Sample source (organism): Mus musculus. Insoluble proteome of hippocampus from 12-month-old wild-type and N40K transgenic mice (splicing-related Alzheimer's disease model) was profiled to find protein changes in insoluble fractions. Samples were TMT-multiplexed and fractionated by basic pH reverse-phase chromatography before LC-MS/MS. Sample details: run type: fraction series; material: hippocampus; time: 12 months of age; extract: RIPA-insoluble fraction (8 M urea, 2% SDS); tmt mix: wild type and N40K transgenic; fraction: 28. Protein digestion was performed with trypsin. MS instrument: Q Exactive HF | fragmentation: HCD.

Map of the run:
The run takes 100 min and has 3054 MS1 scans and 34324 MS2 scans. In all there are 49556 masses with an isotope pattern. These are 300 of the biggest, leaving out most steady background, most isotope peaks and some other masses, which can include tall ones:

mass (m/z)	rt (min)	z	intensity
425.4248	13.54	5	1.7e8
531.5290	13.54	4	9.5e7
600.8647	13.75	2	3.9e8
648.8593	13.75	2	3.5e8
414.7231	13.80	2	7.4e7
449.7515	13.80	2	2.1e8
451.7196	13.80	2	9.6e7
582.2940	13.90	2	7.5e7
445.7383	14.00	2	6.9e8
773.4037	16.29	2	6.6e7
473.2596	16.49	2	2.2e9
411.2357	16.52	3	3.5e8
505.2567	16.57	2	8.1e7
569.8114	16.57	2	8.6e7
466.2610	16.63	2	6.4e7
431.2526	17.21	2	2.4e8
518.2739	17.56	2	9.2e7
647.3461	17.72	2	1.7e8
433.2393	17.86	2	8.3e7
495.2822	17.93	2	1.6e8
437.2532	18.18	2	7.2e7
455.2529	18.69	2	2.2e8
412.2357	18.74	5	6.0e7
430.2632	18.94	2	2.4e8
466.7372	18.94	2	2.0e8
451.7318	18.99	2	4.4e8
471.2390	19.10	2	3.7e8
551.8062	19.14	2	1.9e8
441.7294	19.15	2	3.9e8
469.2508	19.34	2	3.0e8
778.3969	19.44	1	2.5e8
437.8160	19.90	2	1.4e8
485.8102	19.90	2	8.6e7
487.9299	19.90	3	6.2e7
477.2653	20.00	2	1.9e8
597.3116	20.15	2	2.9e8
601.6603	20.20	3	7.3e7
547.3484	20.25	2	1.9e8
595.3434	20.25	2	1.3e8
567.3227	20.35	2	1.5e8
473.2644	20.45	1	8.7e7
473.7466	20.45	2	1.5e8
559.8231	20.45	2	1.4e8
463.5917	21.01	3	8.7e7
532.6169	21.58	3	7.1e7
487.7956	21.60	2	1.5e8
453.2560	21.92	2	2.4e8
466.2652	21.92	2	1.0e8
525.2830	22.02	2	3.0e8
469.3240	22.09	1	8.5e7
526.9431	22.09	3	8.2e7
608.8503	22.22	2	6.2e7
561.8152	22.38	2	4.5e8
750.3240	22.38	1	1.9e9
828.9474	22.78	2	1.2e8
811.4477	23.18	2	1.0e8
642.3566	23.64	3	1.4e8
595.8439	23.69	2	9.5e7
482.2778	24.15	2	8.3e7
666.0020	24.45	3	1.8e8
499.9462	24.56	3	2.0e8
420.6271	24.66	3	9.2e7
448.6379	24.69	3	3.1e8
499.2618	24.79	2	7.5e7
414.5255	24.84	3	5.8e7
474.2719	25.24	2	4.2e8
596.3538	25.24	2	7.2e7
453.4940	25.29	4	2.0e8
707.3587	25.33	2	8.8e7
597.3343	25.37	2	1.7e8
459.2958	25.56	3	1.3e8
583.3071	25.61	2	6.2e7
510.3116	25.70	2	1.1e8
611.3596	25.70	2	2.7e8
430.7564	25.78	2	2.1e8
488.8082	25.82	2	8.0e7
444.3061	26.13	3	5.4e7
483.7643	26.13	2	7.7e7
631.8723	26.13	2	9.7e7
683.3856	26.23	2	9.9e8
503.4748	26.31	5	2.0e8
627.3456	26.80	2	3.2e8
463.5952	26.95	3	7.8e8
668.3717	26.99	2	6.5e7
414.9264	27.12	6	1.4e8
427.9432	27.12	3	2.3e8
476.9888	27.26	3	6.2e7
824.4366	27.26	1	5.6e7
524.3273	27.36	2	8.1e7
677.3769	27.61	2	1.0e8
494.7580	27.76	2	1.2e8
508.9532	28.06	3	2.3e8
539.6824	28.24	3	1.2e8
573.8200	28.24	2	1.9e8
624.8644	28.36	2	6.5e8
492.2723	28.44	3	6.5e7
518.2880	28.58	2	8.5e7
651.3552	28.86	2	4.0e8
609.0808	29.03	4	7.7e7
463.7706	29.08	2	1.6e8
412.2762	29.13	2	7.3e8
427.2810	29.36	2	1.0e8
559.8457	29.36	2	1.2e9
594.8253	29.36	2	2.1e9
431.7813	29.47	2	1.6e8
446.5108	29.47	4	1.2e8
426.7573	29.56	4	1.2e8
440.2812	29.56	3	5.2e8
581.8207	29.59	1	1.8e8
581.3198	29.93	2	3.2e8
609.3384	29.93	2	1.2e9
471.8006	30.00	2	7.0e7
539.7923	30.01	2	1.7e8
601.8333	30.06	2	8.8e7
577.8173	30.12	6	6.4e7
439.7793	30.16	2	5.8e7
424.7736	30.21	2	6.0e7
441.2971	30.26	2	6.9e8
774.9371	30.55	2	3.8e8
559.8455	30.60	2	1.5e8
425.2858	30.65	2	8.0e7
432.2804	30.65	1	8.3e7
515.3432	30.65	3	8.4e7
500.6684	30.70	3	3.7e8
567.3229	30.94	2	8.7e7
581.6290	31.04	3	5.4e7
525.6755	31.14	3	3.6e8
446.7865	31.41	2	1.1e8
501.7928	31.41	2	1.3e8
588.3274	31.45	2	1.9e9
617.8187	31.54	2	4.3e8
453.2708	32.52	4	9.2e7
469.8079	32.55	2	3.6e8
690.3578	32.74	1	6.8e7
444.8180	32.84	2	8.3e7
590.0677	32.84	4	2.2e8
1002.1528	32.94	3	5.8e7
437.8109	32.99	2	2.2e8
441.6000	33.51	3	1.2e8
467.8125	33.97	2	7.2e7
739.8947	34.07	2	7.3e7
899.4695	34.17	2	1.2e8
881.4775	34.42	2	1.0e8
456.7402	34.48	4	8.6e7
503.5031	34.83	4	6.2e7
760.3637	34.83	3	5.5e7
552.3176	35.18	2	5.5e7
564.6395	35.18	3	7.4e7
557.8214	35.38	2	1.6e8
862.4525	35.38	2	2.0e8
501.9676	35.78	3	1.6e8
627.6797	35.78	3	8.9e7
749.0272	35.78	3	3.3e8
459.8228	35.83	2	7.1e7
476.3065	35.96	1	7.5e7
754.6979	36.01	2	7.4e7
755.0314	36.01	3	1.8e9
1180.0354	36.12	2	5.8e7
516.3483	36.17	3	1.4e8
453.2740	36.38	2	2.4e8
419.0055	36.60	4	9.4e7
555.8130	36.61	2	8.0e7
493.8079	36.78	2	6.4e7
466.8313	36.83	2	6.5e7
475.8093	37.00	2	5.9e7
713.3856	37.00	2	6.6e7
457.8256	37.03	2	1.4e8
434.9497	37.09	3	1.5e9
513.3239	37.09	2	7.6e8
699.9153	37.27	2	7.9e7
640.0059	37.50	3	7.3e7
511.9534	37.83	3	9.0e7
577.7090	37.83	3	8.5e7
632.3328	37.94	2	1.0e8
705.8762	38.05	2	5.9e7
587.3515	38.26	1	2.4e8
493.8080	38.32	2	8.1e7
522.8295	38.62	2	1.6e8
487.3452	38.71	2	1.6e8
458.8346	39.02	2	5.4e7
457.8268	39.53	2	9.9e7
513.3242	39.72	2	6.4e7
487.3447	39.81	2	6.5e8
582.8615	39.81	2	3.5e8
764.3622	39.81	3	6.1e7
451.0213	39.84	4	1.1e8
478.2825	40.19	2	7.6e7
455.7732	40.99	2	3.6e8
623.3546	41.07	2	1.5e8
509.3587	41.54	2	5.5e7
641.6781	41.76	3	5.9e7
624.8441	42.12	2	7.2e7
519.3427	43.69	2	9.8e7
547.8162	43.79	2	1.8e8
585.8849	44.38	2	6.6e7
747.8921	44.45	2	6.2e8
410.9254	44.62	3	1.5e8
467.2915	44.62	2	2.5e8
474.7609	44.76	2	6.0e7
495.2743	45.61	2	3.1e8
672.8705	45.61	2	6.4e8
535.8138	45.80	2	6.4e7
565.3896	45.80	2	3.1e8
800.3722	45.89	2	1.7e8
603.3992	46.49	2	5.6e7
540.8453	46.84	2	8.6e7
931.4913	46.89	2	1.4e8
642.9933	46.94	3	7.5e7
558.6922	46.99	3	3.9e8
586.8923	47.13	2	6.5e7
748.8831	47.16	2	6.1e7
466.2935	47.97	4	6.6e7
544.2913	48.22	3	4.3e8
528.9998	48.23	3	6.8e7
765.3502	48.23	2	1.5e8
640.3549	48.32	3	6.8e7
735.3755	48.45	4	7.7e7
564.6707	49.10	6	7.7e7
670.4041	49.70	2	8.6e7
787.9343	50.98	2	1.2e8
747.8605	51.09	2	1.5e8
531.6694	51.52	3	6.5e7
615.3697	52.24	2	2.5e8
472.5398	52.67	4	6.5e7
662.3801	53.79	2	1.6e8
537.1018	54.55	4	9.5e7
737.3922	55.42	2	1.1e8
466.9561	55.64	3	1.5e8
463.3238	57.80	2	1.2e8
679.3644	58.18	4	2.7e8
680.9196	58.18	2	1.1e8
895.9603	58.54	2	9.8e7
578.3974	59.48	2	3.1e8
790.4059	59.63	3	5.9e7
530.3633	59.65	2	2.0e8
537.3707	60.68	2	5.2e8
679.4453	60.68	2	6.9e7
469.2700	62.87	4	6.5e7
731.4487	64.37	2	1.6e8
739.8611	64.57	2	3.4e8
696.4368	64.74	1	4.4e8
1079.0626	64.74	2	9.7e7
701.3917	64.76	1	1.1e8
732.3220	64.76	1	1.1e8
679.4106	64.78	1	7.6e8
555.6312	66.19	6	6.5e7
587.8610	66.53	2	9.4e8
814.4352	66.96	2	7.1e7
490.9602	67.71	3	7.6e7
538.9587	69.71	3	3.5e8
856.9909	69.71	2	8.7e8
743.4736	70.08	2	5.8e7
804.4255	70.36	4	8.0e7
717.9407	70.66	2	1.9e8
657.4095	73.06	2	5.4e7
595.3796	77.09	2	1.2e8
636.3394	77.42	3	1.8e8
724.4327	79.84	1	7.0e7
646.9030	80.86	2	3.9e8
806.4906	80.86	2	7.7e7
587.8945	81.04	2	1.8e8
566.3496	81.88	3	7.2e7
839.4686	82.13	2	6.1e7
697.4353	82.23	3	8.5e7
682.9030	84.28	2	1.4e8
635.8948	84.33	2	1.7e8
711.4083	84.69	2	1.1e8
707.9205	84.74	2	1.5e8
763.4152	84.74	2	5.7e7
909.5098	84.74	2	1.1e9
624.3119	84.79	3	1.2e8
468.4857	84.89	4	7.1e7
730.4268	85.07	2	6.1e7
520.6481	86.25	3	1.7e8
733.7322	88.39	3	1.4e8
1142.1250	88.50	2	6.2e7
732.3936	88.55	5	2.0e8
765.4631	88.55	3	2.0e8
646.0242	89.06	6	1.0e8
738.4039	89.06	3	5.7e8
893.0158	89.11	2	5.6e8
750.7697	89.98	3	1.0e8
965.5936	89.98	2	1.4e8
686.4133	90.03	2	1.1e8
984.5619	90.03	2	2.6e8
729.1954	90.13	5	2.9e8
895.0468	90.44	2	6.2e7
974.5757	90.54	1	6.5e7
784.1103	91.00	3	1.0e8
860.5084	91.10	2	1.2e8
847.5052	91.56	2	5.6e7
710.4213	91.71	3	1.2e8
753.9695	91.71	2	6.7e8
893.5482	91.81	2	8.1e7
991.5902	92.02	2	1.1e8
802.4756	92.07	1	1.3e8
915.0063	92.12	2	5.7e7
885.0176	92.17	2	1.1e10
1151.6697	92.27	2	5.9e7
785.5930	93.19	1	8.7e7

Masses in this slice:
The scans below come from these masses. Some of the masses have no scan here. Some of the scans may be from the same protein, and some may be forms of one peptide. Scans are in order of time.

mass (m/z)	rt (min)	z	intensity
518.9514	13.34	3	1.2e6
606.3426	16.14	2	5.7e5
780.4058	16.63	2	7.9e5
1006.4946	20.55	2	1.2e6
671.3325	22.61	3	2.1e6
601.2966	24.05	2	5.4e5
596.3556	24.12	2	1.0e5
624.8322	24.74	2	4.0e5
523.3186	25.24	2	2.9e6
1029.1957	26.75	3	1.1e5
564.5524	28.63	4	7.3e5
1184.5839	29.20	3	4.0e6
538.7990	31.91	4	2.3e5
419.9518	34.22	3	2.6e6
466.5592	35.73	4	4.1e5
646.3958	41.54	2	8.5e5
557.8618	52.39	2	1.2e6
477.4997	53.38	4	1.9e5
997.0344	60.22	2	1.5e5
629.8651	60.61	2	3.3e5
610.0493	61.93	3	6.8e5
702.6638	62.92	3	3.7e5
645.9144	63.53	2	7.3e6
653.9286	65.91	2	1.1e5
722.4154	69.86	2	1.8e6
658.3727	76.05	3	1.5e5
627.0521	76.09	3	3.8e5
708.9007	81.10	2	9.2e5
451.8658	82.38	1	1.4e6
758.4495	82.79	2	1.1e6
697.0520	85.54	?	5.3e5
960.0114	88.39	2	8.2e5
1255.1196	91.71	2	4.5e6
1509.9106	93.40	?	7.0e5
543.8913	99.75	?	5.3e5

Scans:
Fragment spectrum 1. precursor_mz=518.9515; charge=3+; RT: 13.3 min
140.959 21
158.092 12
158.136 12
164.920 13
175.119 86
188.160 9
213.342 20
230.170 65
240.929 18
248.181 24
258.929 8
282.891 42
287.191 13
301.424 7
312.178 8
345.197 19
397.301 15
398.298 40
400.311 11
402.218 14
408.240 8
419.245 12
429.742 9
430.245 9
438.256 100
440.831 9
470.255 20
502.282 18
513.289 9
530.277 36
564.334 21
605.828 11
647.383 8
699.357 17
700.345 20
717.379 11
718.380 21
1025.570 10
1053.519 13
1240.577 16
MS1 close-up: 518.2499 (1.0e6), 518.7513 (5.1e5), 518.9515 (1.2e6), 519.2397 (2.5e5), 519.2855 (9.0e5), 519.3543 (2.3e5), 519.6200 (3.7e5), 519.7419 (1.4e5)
ID: [+229.1629]-DGQP[+15.9949]GHK[+229.1629]GER
ID confidence: more likely than not
Not ruled out: none
Labelled peaks: y1 at 175.119; tag ion at 230.170; b3 at 530.277; b5 at 700.345; b1 at 345.197; a3 at 502.282; b2 at 402.218; y5-18^2 at 419.245; y1-17 at 158.092; y9^2 at 605.828; y7 at 1025.570; y7^2 at 513.289

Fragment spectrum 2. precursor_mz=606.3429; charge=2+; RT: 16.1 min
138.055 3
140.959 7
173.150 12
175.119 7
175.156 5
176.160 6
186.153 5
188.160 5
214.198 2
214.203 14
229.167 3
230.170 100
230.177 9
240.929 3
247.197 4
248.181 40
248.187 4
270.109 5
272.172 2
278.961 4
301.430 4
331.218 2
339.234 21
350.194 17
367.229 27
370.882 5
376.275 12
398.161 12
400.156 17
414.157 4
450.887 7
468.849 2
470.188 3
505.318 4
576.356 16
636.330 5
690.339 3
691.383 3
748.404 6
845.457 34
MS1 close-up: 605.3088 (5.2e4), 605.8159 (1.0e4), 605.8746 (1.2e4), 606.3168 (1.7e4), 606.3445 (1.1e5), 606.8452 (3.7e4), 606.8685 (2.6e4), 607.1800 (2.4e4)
ID: [+229.1629]-HPGDAEK[+229.1629]
ID confidence: almost certain
Not ruled out: none
Labelled peaks: tag ion at 230.170; y6 at 845.457; b1 at 367.229; a1 at 339.234; y3 at 576.356; y1 at 376.275; y5 at 748.404; b4 at 636.330; internal-PGD at 270.109; y2 at 505.318; y4 at 691.383; internal-PGDAE at 470.188

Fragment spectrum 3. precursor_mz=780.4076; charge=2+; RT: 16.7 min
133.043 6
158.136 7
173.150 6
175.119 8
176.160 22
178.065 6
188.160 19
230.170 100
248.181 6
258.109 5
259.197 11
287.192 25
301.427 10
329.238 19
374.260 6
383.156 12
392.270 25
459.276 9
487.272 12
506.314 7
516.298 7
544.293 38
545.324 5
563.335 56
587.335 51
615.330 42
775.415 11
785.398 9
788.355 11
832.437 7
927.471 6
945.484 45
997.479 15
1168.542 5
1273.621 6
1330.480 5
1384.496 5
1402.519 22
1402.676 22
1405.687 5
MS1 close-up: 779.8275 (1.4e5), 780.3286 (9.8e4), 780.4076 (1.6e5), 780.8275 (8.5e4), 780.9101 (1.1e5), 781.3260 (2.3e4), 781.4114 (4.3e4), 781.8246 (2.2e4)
ID: not identified

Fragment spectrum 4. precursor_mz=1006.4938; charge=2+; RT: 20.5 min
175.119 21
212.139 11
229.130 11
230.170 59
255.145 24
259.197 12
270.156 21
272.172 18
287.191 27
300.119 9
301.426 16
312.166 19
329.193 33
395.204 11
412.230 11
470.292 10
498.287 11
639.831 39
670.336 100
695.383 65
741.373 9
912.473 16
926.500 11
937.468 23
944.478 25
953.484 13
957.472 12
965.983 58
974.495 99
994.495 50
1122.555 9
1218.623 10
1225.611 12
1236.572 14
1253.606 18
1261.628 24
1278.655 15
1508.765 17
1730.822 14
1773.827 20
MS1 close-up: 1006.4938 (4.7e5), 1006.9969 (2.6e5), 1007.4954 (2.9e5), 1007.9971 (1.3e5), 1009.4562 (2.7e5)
ID: [+229.1629]-GPNGDAGRP[+15.9949]GEP[+15.9949]GLM[+15.9949]GPR
ID confidence: about even
Not ruled out: none
Labelled peaks: b5 at 670.336; parent-64^2 at 974.495; y7-64 at 695.383; tag ion at 230.170; y10-64 at 994.495; y3 at 329.193; b1 at 287.191; y2-17 at 255.145; b8-17 at 937.468; y1 at 175.119; y3-17 at 312.166; y2 at 272.172; b11 at 1253.606; y13-64 at 1278.655; b11-17 at 1236.572; a1 at 259.197; a11 at 1225.611; b3 at 498.287; y4-64 at 412.230; a3 at 470.292; b6 at 741.373; internal-P[+15.9949]GE at 300.119

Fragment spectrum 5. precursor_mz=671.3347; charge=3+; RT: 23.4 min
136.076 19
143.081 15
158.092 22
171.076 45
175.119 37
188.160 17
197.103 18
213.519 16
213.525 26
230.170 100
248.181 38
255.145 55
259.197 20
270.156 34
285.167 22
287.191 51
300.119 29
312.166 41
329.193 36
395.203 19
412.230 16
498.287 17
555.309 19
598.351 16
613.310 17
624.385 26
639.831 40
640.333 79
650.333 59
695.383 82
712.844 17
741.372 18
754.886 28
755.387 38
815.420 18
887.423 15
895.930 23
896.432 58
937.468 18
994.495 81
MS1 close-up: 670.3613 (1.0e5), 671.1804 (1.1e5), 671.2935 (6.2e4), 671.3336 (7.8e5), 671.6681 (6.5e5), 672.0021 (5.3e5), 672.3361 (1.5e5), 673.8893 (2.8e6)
ID: [+229.1629]-GPNGDAGRP[+15.9949]GEP[+15.9949]GLM[+15.9949]GPR
ID confidence: less likely
Not ruled out: none
Labelled peaks: tag ion at 230.170; y7-64 at 695.383; y10-64 at 994.495; y2-17 at 255.145; b1 at 287.191; y3-17 at 312.166; y1 at 175.119; y3 at 329.193; internal-P[+15.9949]GE at 300.119; y1-17 at 158.092; internal-AGR at 285.167; a1 at 259.197; b4 at 555.309; b6 at 741.372; b8-17 at 937.468; b3 at 498.287; y4-64 at 412.230

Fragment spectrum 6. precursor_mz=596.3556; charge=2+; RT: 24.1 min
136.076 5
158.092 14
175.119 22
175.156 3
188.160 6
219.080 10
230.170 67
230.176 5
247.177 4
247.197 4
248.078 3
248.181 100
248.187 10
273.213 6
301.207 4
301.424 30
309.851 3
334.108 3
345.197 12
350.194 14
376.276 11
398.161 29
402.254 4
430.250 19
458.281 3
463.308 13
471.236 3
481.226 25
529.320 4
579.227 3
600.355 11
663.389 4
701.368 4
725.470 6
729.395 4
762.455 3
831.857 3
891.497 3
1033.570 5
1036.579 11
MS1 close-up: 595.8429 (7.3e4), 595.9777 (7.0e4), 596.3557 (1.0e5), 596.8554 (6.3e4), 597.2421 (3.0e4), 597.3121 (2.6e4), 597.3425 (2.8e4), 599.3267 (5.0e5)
ID: [+229.1629]-AEVAESK[+229.1629]
ID confidence: almost certain
Not ruled out: none
Labelled peaks: tag ion at 230.170; b2 at 430.250; y2 at 463.308; y1 at 376.276; b4 at 600.355; a1 at 273.213; b1 at 301.207; a2 at 402.254; b3 at 529.320; y4 at 663.389; b5 at 729.395; y6 at 891.497; y5 at 762.455

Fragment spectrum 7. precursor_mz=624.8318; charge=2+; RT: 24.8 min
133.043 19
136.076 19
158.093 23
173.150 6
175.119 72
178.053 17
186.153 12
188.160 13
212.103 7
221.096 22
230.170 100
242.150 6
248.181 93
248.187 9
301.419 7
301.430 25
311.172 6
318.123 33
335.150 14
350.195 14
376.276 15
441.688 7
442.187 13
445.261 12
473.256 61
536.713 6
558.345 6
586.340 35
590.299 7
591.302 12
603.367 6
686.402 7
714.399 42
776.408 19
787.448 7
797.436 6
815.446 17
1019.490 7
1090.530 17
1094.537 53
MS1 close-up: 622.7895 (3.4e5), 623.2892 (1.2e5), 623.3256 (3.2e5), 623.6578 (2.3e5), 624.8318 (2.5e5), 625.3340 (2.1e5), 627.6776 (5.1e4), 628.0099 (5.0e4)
ID: [+229.1629]-GGELQTVC[+57.0215]R
ID confidence: almost certain
Not ruled out: none
Labelled peaks: tag ion at 230.170; y1 at 175.119; b3 at 473.256; b5 at 714.399; b4 at 586.340; y2-17 at 318.123; y1-17 at 158.093; y6 at 776.408; imm C(cam) at 133.043; b6 at 815.446; y2 at 335.150; a3 at 445.261; a5 at 686.402; a6 at 787.448; b6-18 at 797.436; a4 at 558.345

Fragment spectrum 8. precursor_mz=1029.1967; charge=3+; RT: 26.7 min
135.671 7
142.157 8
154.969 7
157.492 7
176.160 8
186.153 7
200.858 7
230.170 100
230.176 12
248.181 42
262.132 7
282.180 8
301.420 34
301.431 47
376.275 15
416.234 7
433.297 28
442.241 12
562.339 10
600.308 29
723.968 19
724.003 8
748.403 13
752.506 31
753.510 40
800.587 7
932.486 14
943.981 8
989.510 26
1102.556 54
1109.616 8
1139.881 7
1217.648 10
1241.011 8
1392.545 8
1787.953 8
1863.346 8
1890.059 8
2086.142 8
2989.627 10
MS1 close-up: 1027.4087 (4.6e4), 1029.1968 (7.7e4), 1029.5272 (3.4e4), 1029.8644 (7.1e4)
ID: [+229.1629]-GESGNK[+229.1629]GEP[+15.9949]GSVGAQGPP[+15.9949]GPSGEEGK[+229.1629]
ID confidence: less likely
Not ruled out: none
Labelled peaks: tag ion at 230.170; y9 at 1102.556; y10^2 at 600.308; y2 at 433.297; y8 at 989.510; y1 at 376.275; y7 at 932.486; y5 at 748.403; y3 at 562.339; b8 at 1217.648; b16^2 at 943.981; b2 at 416.234

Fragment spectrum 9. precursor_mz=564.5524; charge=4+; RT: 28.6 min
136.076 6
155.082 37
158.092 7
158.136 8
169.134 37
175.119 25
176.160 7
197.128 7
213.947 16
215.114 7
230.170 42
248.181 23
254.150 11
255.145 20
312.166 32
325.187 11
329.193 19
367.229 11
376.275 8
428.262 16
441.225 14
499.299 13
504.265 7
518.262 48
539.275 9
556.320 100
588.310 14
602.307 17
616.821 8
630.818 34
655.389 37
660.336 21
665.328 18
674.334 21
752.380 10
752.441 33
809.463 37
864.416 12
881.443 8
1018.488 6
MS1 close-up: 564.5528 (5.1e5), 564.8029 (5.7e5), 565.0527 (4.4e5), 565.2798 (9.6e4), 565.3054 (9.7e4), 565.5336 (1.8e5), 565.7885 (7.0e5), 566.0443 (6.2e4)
ID: [+229.1629]-HGN[+0.9840]RGEPGPAGSVGPVGAVGPR
ID confidence: highly likely
Not ruled out: none
Labelled peaks: y6 at 556.320; b8^2 at 518.262; tag ion at 230.170; internal-PV-28 at 169.134; y7 at 655.389; internal-PG at 155.082; y9 at 809.463; b11^2 at 630.818; y8 at 752.441; y3-17 at 312.166; y1 at 175.119; b12^2 at 674.334; y2-17 at 255.145; y3 at 329.193; b12-18^2 at 665.328; b10^2 at 602.307; y4 at 428.262; b6^2 at 441.225; y5 at 499.299; b6-17 at 864.416; b1 at 367.229; internal-VGP at 254.150; internal-PVGA at 325.187; b14^2 at 752.380; b3 at 539.275; b6 at 881.443; y1-17 at 158.092; internal-PV at 197.128; b8-17 at 1018.488

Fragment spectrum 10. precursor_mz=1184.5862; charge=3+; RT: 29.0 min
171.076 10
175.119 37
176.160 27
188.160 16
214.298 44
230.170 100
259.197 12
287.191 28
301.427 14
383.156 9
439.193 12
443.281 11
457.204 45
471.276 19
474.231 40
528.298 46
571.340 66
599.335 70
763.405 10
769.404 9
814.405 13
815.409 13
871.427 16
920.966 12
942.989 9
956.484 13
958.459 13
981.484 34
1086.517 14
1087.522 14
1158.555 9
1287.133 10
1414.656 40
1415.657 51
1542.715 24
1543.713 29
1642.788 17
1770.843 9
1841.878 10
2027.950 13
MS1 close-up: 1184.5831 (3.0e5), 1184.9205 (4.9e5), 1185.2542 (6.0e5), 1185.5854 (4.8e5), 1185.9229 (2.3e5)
ID: [+229.1629]-GPSGAP[+15.9949]GP[+15.9949]DGNK[+229.1629]GEAGAVGAP[+15.9949]GSAGASGP[+15.9949]GGLP[+15.9949]GER
ID confidence: less likely
Not ruled out: none
Labelled peaks: tag ion at 230.170; b5 at 599.335; a5 at 571.340; y16 iso1 at 1415.657; b4 at 528.298; y4-17 at 457.204; y4 at 474.231; y16 at 1414.656; y1 at 175.119; y18 iso1 at 1543.713; b1 at 287.191; y18 at 1542.715; b3 at 471.276; y9 at 871.427; y12 iso1 at 1087.522; y12 at 1086.517; y10 at 958.459; y8 iso1 at 815.409; y8 at 814.405; a1 at 259.197; a3 at 443.281; internal-P[+15.9949]G at 171.076; b12^2 at 763.405; b7 at 769.404

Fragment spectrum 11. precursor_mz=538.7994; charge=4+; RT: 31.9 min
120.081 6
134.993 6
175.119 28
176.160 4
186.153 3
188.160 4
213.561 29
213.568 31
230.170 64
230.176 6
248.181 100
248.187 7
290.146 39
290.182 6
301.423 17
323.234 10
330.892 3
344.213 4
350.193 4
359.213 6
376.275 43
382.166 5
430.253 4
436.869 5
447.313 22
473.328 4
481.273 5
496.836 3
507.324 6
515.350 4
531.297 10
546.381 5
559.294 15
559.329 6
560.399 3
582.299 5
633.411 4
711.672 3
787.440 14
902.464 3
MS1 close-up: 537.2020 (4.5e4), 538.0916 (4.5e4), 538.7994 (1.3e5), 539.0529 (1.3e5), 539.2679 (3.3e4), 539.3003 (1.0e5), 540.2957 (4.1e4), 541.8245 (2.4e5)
ID: [+229.1629]-EAETRAEFAERSVAK[+229.1629]
ID confidence: highly likely
Not ruled out: none
Labelled peaks: tag ion at 230.170; y1 at 376.275; y2 at 447.313; b3 at 559.294; a3 at 531.297; imm F at 120.081; b1 at 359.213; b8^2 at 582.299; y3 at 546.381; b2 at 430.253; y4 at 633.411

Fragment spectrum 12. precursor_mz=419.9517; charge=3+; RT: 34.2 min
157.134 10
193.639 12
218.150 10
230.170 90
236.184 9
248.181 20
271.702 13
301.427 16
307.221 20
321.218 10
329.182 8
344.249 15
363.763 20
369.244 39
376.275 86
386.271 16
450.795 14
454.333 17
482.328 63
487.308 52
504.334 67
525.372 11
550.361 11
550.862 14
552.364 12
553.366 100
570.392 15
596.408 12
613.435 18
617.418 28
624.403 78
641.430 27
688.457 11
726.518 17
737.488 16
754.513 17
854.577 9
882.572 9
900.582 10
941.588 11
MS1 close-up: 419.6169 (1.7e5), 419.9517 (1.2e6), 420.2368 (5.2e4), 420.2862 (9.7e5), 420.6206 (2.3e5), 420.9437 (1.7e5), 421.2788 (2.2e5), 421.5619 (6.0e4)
ID: [+229.1629]-RLAALQK[+229.1629]
ID confidence: almost certain
Not ruled out: none
Labelled peaks: b3-17 at 553.366; tag ion at 230.170; y1 at 376.275; b4-17 at 624.403; y2 at 504.334; b2-17 at 482.328; y2-17 at 487.308; b5-17^2 at 369.244; y3 at 617.418; b4 at 641.430; a4 at 613.435; a5 at 726.518; b5 at 754.513; b5-17 at 737.488; b1 at 386.271; b3 at 570.392; b1^2 at 193.639; y4 at 688.457; b4^2 at 321.218; b6 at 882.572; a6 at 854.577

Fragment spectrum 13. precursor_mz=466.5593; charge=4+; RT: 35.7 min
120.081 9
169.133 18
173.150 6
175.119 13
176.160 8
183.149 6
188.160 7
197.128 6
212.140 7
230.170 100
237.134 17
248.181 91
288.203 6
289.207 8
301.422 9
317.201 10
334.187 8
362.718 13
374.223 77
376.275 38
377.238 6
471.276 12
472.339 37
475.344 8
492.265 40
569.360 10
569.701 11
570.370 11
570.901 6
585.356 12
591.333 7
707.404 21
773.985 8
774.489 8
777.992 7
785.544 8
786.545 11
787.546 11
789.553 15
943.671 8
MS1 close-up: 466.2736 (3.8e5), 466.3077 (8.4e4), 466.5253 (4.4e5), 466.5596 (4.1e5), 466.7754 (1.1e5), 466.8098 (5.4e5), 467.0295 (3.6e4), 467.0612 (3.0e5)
ID: [+229.1629]-SGPPRPVPLK[+229.1629]K[+229.1629]
ID confidence: almost certain
Not ruled out: none
Labelled peaks: tag ion at 230.170; b2 at 374.223; y1 at 376.275; y4^2 at 472.339; b5-17 at 707.404; b5^2 at 362.718; b3 at 471.276; b1 at 317.201; a1 at 289.207; y4 at 943.671

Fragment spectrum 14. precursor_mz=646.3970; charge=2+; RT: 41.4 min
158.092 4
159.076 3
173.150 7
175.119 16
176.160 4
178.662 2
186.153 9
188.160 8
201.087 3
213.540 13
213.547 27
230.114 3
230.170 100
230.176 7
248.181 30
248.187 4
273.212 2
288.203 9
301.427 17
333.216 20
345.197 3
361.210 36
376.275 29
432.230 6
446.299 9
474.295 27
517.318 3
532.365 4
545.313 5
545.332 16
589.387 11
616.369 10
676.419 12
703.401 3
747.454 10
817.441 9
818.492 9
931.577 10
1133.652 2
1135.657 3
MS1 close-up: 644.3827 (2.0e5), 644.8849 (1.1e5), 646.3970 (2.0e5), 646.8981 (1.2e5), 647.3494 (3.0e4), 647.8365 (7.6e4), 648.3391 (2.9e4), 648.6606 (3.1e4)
ID: [+229.1629]-MLAASGGVK[+229.1629]
ID confidence: almost certain
Not ruled out: none
Labelled peaks: tag ion at 230.170; b1 at 361.210; y1 at 376.275; b2 at 474.295; a1 at 333.216; b3 at 545.332; y5 at 676.419; y4 at 589.387; y6 at 747.454; b4 at 616.369; y8 at 931.577; b7 at 817.441; a2 at 446.299; y7 at 818.492; y3 at 532.365; internal-AS at 159.076; internal-AAS at 230.114; b5 at 703.401

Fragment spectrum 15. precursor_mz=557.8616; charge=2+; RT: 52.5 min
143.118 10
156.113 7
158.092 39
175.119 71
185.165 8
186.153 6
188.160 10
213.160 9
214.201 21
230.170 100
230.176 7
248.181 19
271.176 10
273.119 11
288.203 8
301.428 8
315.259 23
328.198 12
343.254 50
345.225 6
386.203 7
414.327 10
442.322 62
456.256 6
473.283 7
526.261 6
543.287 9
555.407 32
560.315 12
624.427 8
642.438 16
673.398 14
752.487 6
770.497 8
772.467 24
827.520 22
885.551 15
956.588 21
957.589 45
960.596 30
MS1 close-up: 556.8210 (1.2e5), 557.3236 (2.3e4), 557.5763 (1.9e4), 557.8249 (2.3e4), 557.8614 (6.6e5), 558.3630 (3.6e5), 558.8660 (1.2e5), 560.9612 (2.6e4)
ID: [+229.1629]-LVISQGLR
ID confidence: almost certain
Not ruled out: none
Labelled peaks: tag ion at 230.170; y1 at 175.119; b2 at 442.322; b1 at 343.254; y1-17 at 158.092; b3 at 555.407; y7 at 772.467; a1 at 315.259; b6 at 827.520; b4 at 642.438; y6 at 673.398; y5 at 560.315; y3-17 at 328.198; internal-SQG at 273.119; y2-17 at 271.176; a2 at 414.327; internal-VI at 213.160; y5-17 at 543.287; internal-VI-28 at 185.165; b5 at 770.497; y2 at 288.203; b4-18 at 624.427; internal-ISQG at 386.203; y4 at 473.283; y4-17 at 456.256; b5-18 at 752.487; y3 at 345.225

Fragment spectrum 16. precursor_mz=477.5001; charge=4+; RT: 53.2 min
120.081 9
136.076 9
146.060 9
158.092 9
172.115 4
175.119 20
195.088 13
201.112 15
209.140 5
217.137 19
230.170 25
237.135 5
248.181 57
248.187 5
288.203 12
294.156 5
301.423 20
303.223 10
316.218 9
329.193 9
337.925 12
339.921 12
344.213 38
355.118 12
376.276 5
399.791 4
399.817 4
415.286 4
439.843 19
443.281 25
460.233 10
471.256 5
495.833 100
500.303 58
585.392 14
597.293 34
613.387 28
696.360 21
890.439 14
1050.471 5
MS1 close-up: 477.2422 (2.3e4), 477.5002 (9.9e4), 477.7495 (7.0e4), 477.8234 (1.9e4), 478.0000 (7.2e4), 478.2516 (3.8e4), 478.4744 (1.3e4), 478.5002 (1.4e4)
ID: [+229.1629]-NVGLMIC[+57.0215]GHVHMGPR
ID confidence: almost certain
Not ruled out: none
Labelled peaks: b3 at 500.303; b1 at 344.213; y5 at 597.293; b4 at 613.387; tag ion at 230.170; b2 at 443.281; y6 at 696.360; y1 at 175.119; a4 at 585.392; y8 at 890.439; internal-GH at 195.088; internal-C[+57.0215]GH at 355.118; y4 at 460.233; y3 at 329.193; y1-17 at 158.092; a1 at 316.218; internal-GHV at 294.156; internal-HV at 237.135; internal-HV-28 at 209.140; y9 at 1050.471; a2 at 415.286

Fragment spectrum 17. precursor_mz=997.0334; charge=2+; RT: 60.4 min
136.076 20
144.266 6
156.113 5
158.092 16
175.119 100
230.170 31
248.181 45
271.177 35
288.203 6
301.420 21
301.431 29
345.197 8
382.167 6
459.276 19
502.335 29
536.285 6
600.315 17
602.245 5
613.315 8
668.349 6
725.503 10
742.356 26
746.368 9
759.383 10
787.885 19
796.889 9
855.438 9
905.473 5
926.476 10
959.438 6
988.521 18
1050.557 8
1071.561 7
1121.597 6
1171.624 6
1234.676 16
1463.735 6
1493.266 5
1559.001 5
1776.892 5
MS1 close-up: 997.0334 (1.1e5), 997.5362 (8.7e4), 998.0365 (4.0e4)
ID: [+229.1629]-DREELAQQYETILR
ID confidence: almost certain
Not ruled out: none
Labelled peaks: y1 at 175.119; y2-17 at 271.177; tag ion at 230.170; y4 at 502.335; b4-17 at 742.356; imm Y at 136.076; b11-18^2 at 787.885; parent-17^2 at 988.521; b8^2 at 600.315; y10 at 1234.676; y1-17 at 158.092; b4 at 759.383; b6-17 at 926.476; b10^2 at 746.368; b11^2 at 796.889; b5-17 at 855.438; b3-17 at 613.315; y8 at 1050.557; b1 at 345.197; b7 at 1071.561; y2 at 288.203; y9 at 1121.597; b7^2 at 536.285; y7-17 at 905.473

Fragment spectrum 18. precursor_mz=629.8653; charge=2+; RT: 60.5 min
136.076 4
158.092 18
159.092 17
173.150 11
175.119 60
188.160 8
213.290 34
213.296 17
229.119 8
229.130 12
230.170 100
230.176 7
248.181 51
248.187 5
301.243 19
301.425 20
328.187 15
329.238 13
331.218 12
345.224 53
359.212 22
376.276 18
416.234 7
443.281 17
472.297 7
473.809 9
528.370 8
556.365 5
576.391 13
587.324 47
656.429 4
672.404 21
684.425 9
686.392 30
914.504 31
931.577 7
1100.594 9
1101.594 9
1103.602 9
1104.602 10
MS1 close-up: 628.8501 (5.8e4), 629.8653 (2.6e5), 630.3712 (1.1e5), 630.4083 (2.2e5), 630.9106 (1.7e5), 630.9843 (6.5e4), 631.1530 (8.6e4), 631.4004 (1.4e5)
ID: [+229.1629]-EIDVIDVAR
ID confidence: almost certain
Not ruled out: none
Labelled peaks: tag ion at 230.170; y1 at 175.119; y3 at 345.224; b3 at 587.324; b6 at 914.504; b4 at 686.392; b1 at 359.212; y6 at 672.404; y1-17 at 158.092; internal-IDV at 328.187; y2-17 at 229.130; a1 at 331.218; internal-ID at 229.119; b2 at 472.297

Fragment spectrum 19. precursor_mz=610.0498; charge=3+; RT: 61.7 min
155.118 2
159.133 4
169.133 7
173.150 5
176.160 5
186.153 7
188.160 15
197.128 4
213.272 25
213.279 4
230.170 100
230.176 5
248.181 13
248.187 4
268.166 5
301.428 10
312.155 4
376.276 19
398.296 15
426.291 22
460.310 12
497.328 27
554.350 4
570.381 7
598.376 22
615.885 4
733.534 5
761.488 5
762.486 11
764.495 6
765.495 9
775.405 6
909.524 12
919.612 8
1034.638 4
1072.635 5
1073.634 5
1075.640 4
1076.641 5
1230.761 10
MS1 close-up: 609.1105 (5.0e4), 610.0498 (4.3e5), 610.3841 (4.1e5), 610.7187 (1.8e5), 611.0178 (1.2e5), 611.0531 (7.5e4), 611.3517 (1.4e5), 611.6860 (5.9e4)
ID: [+229.1629]-PVATPVDWK[+229.1629]K[+229.1629]
ID confidence: almost certain
Not ruled out: none
Labelled peaks: tag ion at 230.170; b3 at 497.328; b4 at 598.376; b2 at 426.291; y1 at 376.276; a2 at 398.296; y3^2 at 460.310; b7 at 909.524; y6 at 1230.761; y3 at 919.612; a4 at 570.381; y2 at 733.534; y4 at 1034.638; y6^2 at 615.885; internal-PVD at 312.155

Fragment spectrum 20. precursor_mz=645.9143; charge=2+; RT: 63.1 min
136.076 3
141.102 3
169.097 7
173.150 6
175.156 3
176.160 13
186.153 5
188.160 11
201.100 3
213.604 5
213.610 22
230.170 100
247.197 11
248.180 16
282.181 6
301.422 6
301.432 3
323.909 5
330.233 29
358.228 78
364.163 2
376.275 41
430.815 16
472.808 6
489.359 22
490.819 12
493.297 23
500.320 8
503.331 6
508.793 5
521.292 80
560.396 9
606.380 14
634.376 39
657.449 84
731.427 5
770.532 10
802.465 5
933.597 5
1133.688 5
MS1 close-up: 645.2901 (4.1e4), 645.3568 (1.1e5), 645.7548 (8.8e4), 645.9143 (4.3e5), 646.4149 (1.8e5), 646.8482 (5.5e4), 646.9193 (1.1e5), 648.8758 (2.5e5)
ID: [+229.1629]-QYLPALK[+229.1629]
ID confidence: almost certain
Not ruled out: none
Labelled peaks: tag ion at 230.170; y4 at 657.449; b2 at 521.292; b1 at 358.228; y1 at 376.275; b3 at 634.376; a1 at 330.233; a2 at 493.297; y2 at 489.359; a3 at 606.380; y5 at 770.532; y3 at 560.396; internal-PA at 169.097; internal-LPA at 282.181; b4 at 731.427; y6 at 933.597; b5 at 802.465; internal-PA-28 at 141.102; imm Y at 136.076

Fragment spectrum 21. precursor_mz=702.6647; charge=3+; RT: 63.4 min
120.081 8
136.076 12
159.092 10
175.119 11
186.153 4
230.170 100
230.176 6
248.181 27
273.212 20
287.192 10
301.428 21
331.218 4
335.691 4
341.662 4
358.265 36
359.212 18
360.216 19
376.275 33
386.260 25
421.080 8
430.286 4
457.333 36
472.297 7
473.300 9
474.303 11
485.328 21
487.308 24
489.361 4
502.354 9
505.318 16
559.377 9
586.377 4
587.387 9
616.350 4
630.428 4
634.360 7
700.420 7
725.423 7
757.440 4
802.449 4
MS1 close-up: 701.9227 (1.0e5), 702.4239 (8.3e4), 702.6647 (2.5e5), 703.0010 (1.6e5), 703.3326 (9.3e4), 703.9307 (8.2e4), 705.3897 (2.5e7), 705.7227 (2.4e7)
ID: unidentified

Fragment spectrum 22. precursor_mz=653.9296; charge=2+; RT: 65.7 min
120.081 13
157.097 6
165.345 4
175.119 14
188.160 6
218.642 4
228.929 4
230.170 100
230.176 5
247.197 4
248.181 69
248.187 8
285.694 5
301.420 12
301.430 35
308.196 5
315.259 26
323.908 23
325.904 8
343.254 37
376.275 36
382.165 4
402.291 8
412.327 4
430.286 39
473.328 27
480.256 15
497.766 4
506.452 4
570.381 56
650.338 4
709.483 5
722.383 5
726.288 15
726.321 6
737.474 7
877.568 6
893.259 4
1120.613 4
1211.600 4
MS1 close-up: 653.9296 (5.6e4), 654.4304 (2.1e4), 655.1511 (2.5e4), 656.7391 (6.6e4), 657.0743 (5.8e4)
ID: [+229.1629]-LSPPLPPK[+229.1629]
ID confidence: highly likely
Not ruled out: none
Labelled peaks: tag ion at 230.170; y3 at 570.381; b2 at 430.286; b1 at 343.254; y1 at 376.275; y2 at 473.328; a1 at 315.259; a2 at 402.291; b5 at 737.474; y6 at 877.568; a5 at 709.483; internal-PPL at 308.196

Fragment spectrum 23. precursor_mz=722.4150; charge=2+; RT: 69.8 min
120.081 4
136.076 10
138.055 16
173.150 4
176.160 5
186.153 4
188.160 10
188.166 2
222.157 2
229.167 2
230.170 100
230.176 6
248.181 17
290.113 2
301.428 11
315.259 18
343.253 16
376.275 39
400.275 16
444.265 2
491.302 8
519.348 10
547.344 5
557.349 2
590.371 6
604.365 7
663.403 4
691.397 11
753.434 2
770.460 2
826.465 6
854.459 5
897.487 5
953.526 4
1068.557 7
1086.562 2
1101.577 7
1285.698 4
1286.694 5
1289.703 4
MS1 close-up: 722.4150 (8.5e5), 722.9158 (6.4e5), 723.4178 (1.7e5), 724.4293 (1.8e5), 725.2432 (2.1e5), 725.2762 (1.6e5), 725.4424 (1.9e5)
ID: [+229.1629]-LGFGSYVDK[+229.1629]
ID confidence: almost certain
Not ruled out: none
Labelled peaks: tag ion at 230.170; y1 at 376.275; a1 at 315.259; b1 at 343.253; b2 at 400.275; b5 at 691.397; a3 at 519.348; imm Y at 136.076; y2 at 491.302; y8 at 1101.577; b8 at 1068.557; b4 at 604.365; a6 at 826.465; y3 at 590.371; b6 at 854.459; b3 at 547.344; y6 at 897.487; imm F at 120.081; b7 at 953.526; a5 at 663.403; y4 at 753.434

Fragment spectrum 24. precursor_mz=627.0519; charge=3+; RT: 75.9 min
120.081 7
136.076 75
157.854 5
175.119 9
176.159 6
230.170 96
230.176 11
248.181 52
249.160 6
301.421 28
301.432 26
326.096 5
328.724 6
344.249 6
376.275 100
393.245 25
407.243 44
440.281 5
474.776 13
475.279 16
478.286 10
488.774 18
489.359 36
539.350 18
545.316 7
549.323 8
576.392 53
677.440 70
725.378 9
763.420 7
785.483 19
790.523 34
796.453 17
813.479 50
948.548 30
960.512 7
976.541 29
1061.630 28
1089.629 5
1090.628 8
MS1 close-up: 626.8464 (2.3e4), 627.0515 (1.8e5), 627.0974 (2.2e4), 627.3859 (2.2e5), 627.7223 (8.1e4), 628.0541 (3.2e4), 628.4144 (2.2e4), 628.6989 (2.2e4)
ID: [+229.1629]-RAVQEYIITSIK[+229.1629]
ID confidence: almost certain
Not ruled out: none
Labelled peaks: y1 at 376.275; tag ion at 230.170; imm Y at 136.076; y4 at 677.440; y3 at 576.392; b5 at 813.479; b5^2 at 407.243; y2 at 489.359; y5 at 790.523; a6 at 948.548; b6 at 976.541; a7 at 1061.630; a5 at 785.483; b6^2 at 488.774; b3-17 at 539.350; b5-17 at 796.453; b7^2 at 545.316; b7 at 1089.629; b2-17 at 440.281

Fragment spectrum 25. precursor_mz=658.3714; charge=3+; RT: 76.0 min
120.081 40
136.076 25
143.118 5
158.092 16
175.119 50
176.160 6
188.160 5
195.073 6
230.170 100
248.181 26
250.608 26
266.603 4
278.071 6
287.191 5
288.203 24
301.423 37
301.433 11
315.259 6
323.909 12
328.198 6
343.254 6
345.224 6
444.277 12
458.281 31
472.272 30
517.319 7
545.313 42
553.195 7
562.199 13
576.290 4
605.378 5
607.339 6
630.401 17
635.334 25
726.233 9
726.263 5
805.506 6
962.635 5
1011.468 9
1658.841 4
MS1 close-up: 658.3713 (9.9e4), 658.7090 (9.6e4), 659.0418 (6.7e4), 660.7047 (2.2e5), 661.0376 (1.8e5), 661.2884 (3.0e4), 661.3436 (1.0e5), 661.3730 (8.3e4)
ID: [+229.1629]-GGQYFNDK[+229.1629]FIGLR
ID confidence: almost certain
Not ruled out: none
Labelled peaks: tag ion at 230.170; y1 at 175.119; imm F at 120.081; b3 at 472.272; imm Y at 136.076; b4 at 635.334; y2 at 288.203; y1-17 at 158.092; a3 at 444.277; b7 at 1011.468; y3-17 at 328.198; y3 at 345.224; a4 at 607.339; y5 at 605.378; b1 at 287.191; y6 at 962.635

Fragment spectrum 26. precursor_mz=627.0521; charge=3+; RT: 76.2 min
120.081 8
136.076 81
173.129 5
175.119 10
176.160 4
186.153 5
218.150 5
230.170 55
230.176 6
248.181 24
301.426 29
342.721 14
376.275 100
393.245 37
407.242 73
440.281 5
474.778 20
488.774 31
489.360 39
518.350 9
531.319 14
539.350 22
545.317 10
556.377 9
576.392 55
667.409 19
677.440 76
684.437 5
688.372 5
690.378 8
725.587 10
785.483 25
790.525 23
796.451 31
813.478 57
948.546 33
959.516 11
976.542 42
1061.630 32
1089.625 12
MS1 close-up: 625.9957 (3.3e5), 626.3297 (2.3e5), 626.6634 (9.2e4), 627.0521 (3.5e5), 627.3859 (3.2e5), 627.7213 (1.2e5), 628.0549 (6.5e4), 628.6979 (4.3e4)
The same precursor as scan 24 and at about the same time. Recurring here: that scan's b6^2, b7, b7^2, y1, y2, y3, y4 and y5.
ID: [+229.1629]-RAVQEYIITSIK[+229.1629]
ID confidence: almost certain
Not ruled out: none
Labelled peaks: y1 at 376.275; imm Y at 136.076; y4 at 677.440; b5^2 at 407.242; b5 at 813.478; y3 at 576.392; tag ion at 230.170; b6 at 976.542; y2 at 489.360; a6 at 948.546; a7 at 1061.630; b6^2 at 488.774; b5-17 at 796.451; a5 at 785.483; y5 at 790.525; b3-17 at 539.350; b4-17 at 667.409; b4^2 at 342.721; b7 at 1089.625; b6-17 at 959.516; b7^2 at 545.317; b3 at 556.377; b4 at 684.437; b2-17 at 440.281

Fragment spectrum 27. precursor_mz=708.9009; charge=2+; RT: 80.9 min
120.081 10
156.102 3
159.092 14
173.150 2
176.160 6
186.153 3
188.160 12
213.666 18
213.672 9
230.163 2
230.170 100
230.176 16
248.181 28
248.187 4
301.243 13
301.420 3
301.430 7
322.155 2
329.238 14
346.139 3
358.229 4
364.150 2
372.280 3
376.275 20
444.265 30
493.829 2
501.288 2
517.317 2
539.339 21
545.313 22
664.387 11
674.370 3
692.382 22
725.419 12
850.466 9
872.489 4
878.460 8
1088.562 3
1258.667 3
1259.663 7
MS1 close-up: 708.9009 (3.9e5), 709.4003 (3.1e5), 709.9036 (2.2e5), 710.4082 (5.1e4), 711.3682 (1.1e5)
ID: [+229.1629]-VDTFWYK[+229.1629]
ID confidence: almost certain
Not ruled out: none
Labelled peaks: tag ion at 230.170; b2 at 444.265; b3 at 545.313; b4 at 692.382; y2 at 539.339; y1 at 376.275; b1 at 329.238; imm W at 159.092; a1 at 301.243; y3 at 725.419; a4 at 664.387; imm F at 120.081; a5 at 850.466; b5 at 878.460; y4 at 872.489; y6 at 1088.562; internal-DTF-18 at 346.139; b4-18 at 674.370; internal-DTF at 364.150; a3 at 517.317

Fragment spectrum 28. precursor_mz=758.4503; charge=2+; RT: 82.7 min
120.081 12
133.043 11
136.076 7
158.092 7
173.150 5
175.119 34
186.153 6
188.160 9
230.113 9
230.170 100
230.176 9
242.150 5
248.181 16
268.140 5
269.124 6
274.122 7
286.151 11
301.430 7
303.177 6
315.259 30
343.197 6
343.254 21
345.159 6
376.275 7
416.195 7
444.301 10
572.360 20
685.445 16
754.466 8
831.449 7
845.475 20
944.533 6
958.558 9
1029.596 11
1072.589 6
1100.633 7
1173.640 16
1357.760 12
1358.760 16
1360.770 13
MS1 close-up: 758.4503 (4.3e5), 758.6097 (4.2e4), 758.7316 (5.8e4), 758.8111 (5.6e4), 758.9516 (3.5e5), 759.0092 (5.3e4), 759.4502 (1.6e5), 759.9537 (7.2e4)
ID: [+229.1629]-ITQLC[+57.0215]LAAIQR
ID confidence: almost certain
Not ruled out: none
Labelled peaks: tag ion at 230.170; y1 at 175.119; a1 at 315.259; b1 at 343.254; b5 at 845.475; b3 at 572.360; b4 at 685.445; y10 at 1173.640; y2-17 at 286.151; imm C(cam) at 133.043; b7 at 1029.596; b2 at 444.301; internal-TQ at 230.113; b6 at 958.558; internal-LC[+57.0215] at 274.122; y1-17 at 158.092; b8 at 1100.633; y7 at 831.449; internal-C[+57.0215]LAA at 416.195; y2 at 303.177; y9 at 1072.589; internal-TQL at 343.197; internal-C[+57.0215]LA at 345.159; y8 at 944.533; internal-QL at 242.150

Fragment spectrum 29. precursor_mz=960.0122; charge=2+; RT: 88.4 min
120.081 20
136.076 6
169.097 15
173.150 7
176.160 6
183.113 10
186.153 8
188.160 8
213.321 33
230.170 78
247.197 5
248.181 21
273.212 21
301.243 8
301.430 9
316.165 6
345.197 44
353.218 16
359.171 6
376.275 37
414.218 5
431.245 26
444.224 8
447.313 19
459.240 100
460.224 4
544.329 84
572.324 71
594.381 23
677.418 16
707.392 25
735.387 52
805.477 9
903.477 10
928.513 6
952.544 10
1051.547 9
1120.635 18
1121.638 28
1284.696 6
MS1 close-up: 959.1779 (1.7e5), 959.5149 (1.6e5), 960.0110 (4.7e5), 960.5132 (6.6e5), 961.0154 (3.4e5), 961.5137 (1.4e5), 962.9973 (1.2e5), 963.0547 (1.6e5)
ID: [+229.1629]-DNIYPAFQM[+15.9949]FAK[+229.1629]
ID confidence: almost certain
Not ruled out: none
Labelled peaks: b2 at 459.240; a3 at 544.329; tag ion at 230.170; b3 at 572.324; b4 at 735.387; b1 at 345.197; y1 at 376.275; a2 at 431.245; a4 at 707.392; y3 at 594.381; imm F at 120.081; y2 at 447.313; y8-64 at 1120.635; y4-64 at 677.418; internal-PA at 169.097; y6-64 at 952.544; b6 at 903.477; y5-64 at 805.477; internal-PAFQ at 444.224; internal-PAF at 316.165; imm Y at 136.076

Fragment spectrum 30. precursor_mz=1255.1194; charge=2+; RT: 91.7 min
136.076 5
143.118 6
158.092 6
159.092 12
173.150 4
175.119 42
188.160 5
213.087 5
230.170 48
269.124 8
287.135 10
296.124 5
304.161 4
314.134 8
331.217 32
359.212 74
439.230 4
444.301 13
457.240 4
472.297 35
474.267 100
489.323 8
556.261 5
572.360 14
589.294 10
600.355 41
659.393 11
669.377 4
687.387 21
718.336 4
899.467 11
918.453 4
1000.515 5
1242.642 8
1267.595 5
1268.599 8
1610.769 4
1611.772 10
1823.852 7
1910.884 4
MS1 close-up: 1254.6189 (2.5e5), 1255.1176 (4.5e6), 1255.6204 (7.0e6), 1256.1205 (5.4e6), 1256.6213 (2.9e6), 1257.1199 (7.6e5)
ID: [+229.1629]-ELQSPDTLEWYSIEDGIER
ID confidence: almost certain
Not ruled out: none
Labelled peaks: y4 at 474.267; b1 at 359.212; tag ion at 230.170; y1 at 175.119; b3 at 600.355; b2 at 472.297; a1 at 331.217; b4 at 687.387; a3 at 572.360; a2 at 444.301; imm W at 159.092; b6 at 899.467; a4 at 659.393; y5 at 589.294; y2-17 at 287.135; b9 at 1242.642; internal-PDT at 314.134; y1-17 at 158.092; internal-PDT-18 at 296.124; internal-PD at 213.087; y10 at 1267.595; internal-PDTLE at 556.261; b7 at 1000.515; imm Y at 136.076; y13 at 1610.769; y4-17 at 457.240; y2 at 304.161; y8 at 918.453; b4-18 at 669.377; y6 at 718.336

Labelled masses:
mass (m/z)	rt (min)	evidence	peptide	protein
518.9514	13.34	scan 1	[+229.1629]-DGQP[+15.9949]GHK[+229.1629]GER (uncertain)	Col1a2, if the peptide is right
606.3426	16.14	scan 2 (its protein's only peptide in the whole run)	[+229.1629]-HPGDAEK[+229.1629]	Dock3 (rests on one peptide)
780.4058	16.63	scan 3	unknown	-
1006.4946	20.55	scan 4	[+229.1629]-GPNGDAGRP[+15.9949]GEP[+15.9949]GLM[+15.9949]GPR (only a guess)	Col1a2, if the peptide is right
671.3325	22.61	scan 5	[+229.1629]-GPNGDAGRP[+15.9949]GEP[+15.9949]GLM[+15.9949]GPR (only a guess)	Col1a2, if the peptide is right
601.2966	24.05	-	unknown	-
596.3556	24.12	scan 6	[+229.1629]-AEVAESK[+229.1629]	Tpm2
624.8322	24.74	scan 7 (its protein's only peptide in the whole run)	[+229.1629]-GGELQTVC[+57.0215]R	Nrn1l (rests on one peptide)
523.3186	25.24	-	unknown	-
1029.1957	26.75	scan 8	[+229.1629]-GESGNK[+229.1629]GEP[+15.9949]GSVGAQGPP[+15.9949]GPSGEEGK[+229.1629] (only a guess)	Col1a2, if the peptide is right
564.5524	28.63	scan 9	[+229.1629]-HGN[+0.9840]RGEPGPAGSVGPVGAVGPR	Col1a2
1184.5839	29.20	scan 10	[+229.1629]-GPSGAP[+15.9949]GP[+15.9949]DGNK[+229.1629]GEAGAVGAP[+15.9949]GSAGASGP[+15.9949]GGLP[+15.9949]GER (only a guess)	Col1a2, if the peptide is right
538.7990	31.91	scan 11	[+229.1629]-EAETRAEFAERSVAK[+229.1629]	Tpm2 (or a close relative)
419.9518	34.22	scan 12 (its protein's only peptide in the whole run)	[+229.1629]-RLAALQK[+229.1629]	Cdc5l (rests on one peptide)
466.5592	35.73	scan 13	[+229.1629]-SGPPRPVPLK[+229.1629]K[+229.1629]	Me3
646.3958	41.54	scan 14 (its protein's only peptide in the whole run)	[+229.1629]-MLAASGGVK[+229.1629]	Tbk1 (rests on one peptide)
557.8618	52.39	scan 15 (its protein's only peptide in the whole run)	[+229.1629]-LVISQGLR	Abcb8 (rests on one peptide)
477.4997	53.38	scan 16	[+229.1629]-NVGLMIC[+57.0215]GHVHMGPR	Slc12a2
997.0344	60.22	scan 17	[+229.1629]-DREELAQQYETILR	Sv2a
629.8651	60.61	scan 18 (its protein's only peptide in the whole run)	[+229.1629]-EIDVIDVAR	Phf8 (rests on one peptide)
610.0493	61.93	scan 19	[+229.1629]-PVATPVDWK[+229.1629]K[+229.1629]	Prdx6
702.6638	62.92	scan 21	unknown	-
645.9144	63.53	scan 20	[+229.1629]-QYLPALK[+229.1629]	Fga
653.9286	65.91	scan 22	[+229.1629]-LSPPLPPK[+229.1629]	Phactr1
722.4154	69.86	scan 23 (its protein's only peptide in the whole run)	[+229.1629]-LGFGSYVDK[+229.1629]	Itgb8 (rests on one peptide)
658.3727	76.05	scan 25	[+229.1629]-GGQYFNDK[+229.1629]FIGLR	Sv2a
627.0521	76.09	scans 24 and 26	[+229.1629]-RAVQEYIITSIK[+229.1629]	Kiaa1549
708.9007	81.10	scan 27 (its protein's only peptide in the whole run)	[+229.1629]-VDTFWYK[+229.1629]	Epm2a (rests on one peptide)
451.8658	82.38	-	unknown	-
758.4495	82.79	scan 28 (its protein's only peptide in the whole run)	[+229.1629]-ITQLC[+57.0215]LAAIQR	Mon2 (rests on one peptide)
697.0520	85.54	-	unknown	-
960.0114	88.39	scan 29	[+229.1629]-DNIYPAFQM[+15.9949]FAK[+229.1629]	Slc12a2
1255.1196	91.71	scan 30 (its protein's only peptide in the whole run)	[+229.1629]-ELQSPDTLEWYSIEDGIER	Fv1 (rests on one peptide)
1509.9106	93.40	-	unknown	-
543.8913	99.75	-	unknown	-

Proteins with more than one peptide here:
- Scans 6 and 11: 2 peptides of Tropomyosin beta chain (Tpm2, P58774). These scans cover residues 183-189 and 234-248 of its 284 residues. 1 of the peptides could also come from a close relative.
- Scans 16 and 29: 2 peptides of Solute carrier family 12 member 2 (Slc12a2, P55012). These scans cover residues 625-636 and 807-821 of its 1205 residues.
- Scans 17 and 25: 2 peptides of Synaptic vesicle glycoprotein 2A (Sv2a, Q9JIS5). These scans cover residues 144-157 and 508-520 of its 742 residues.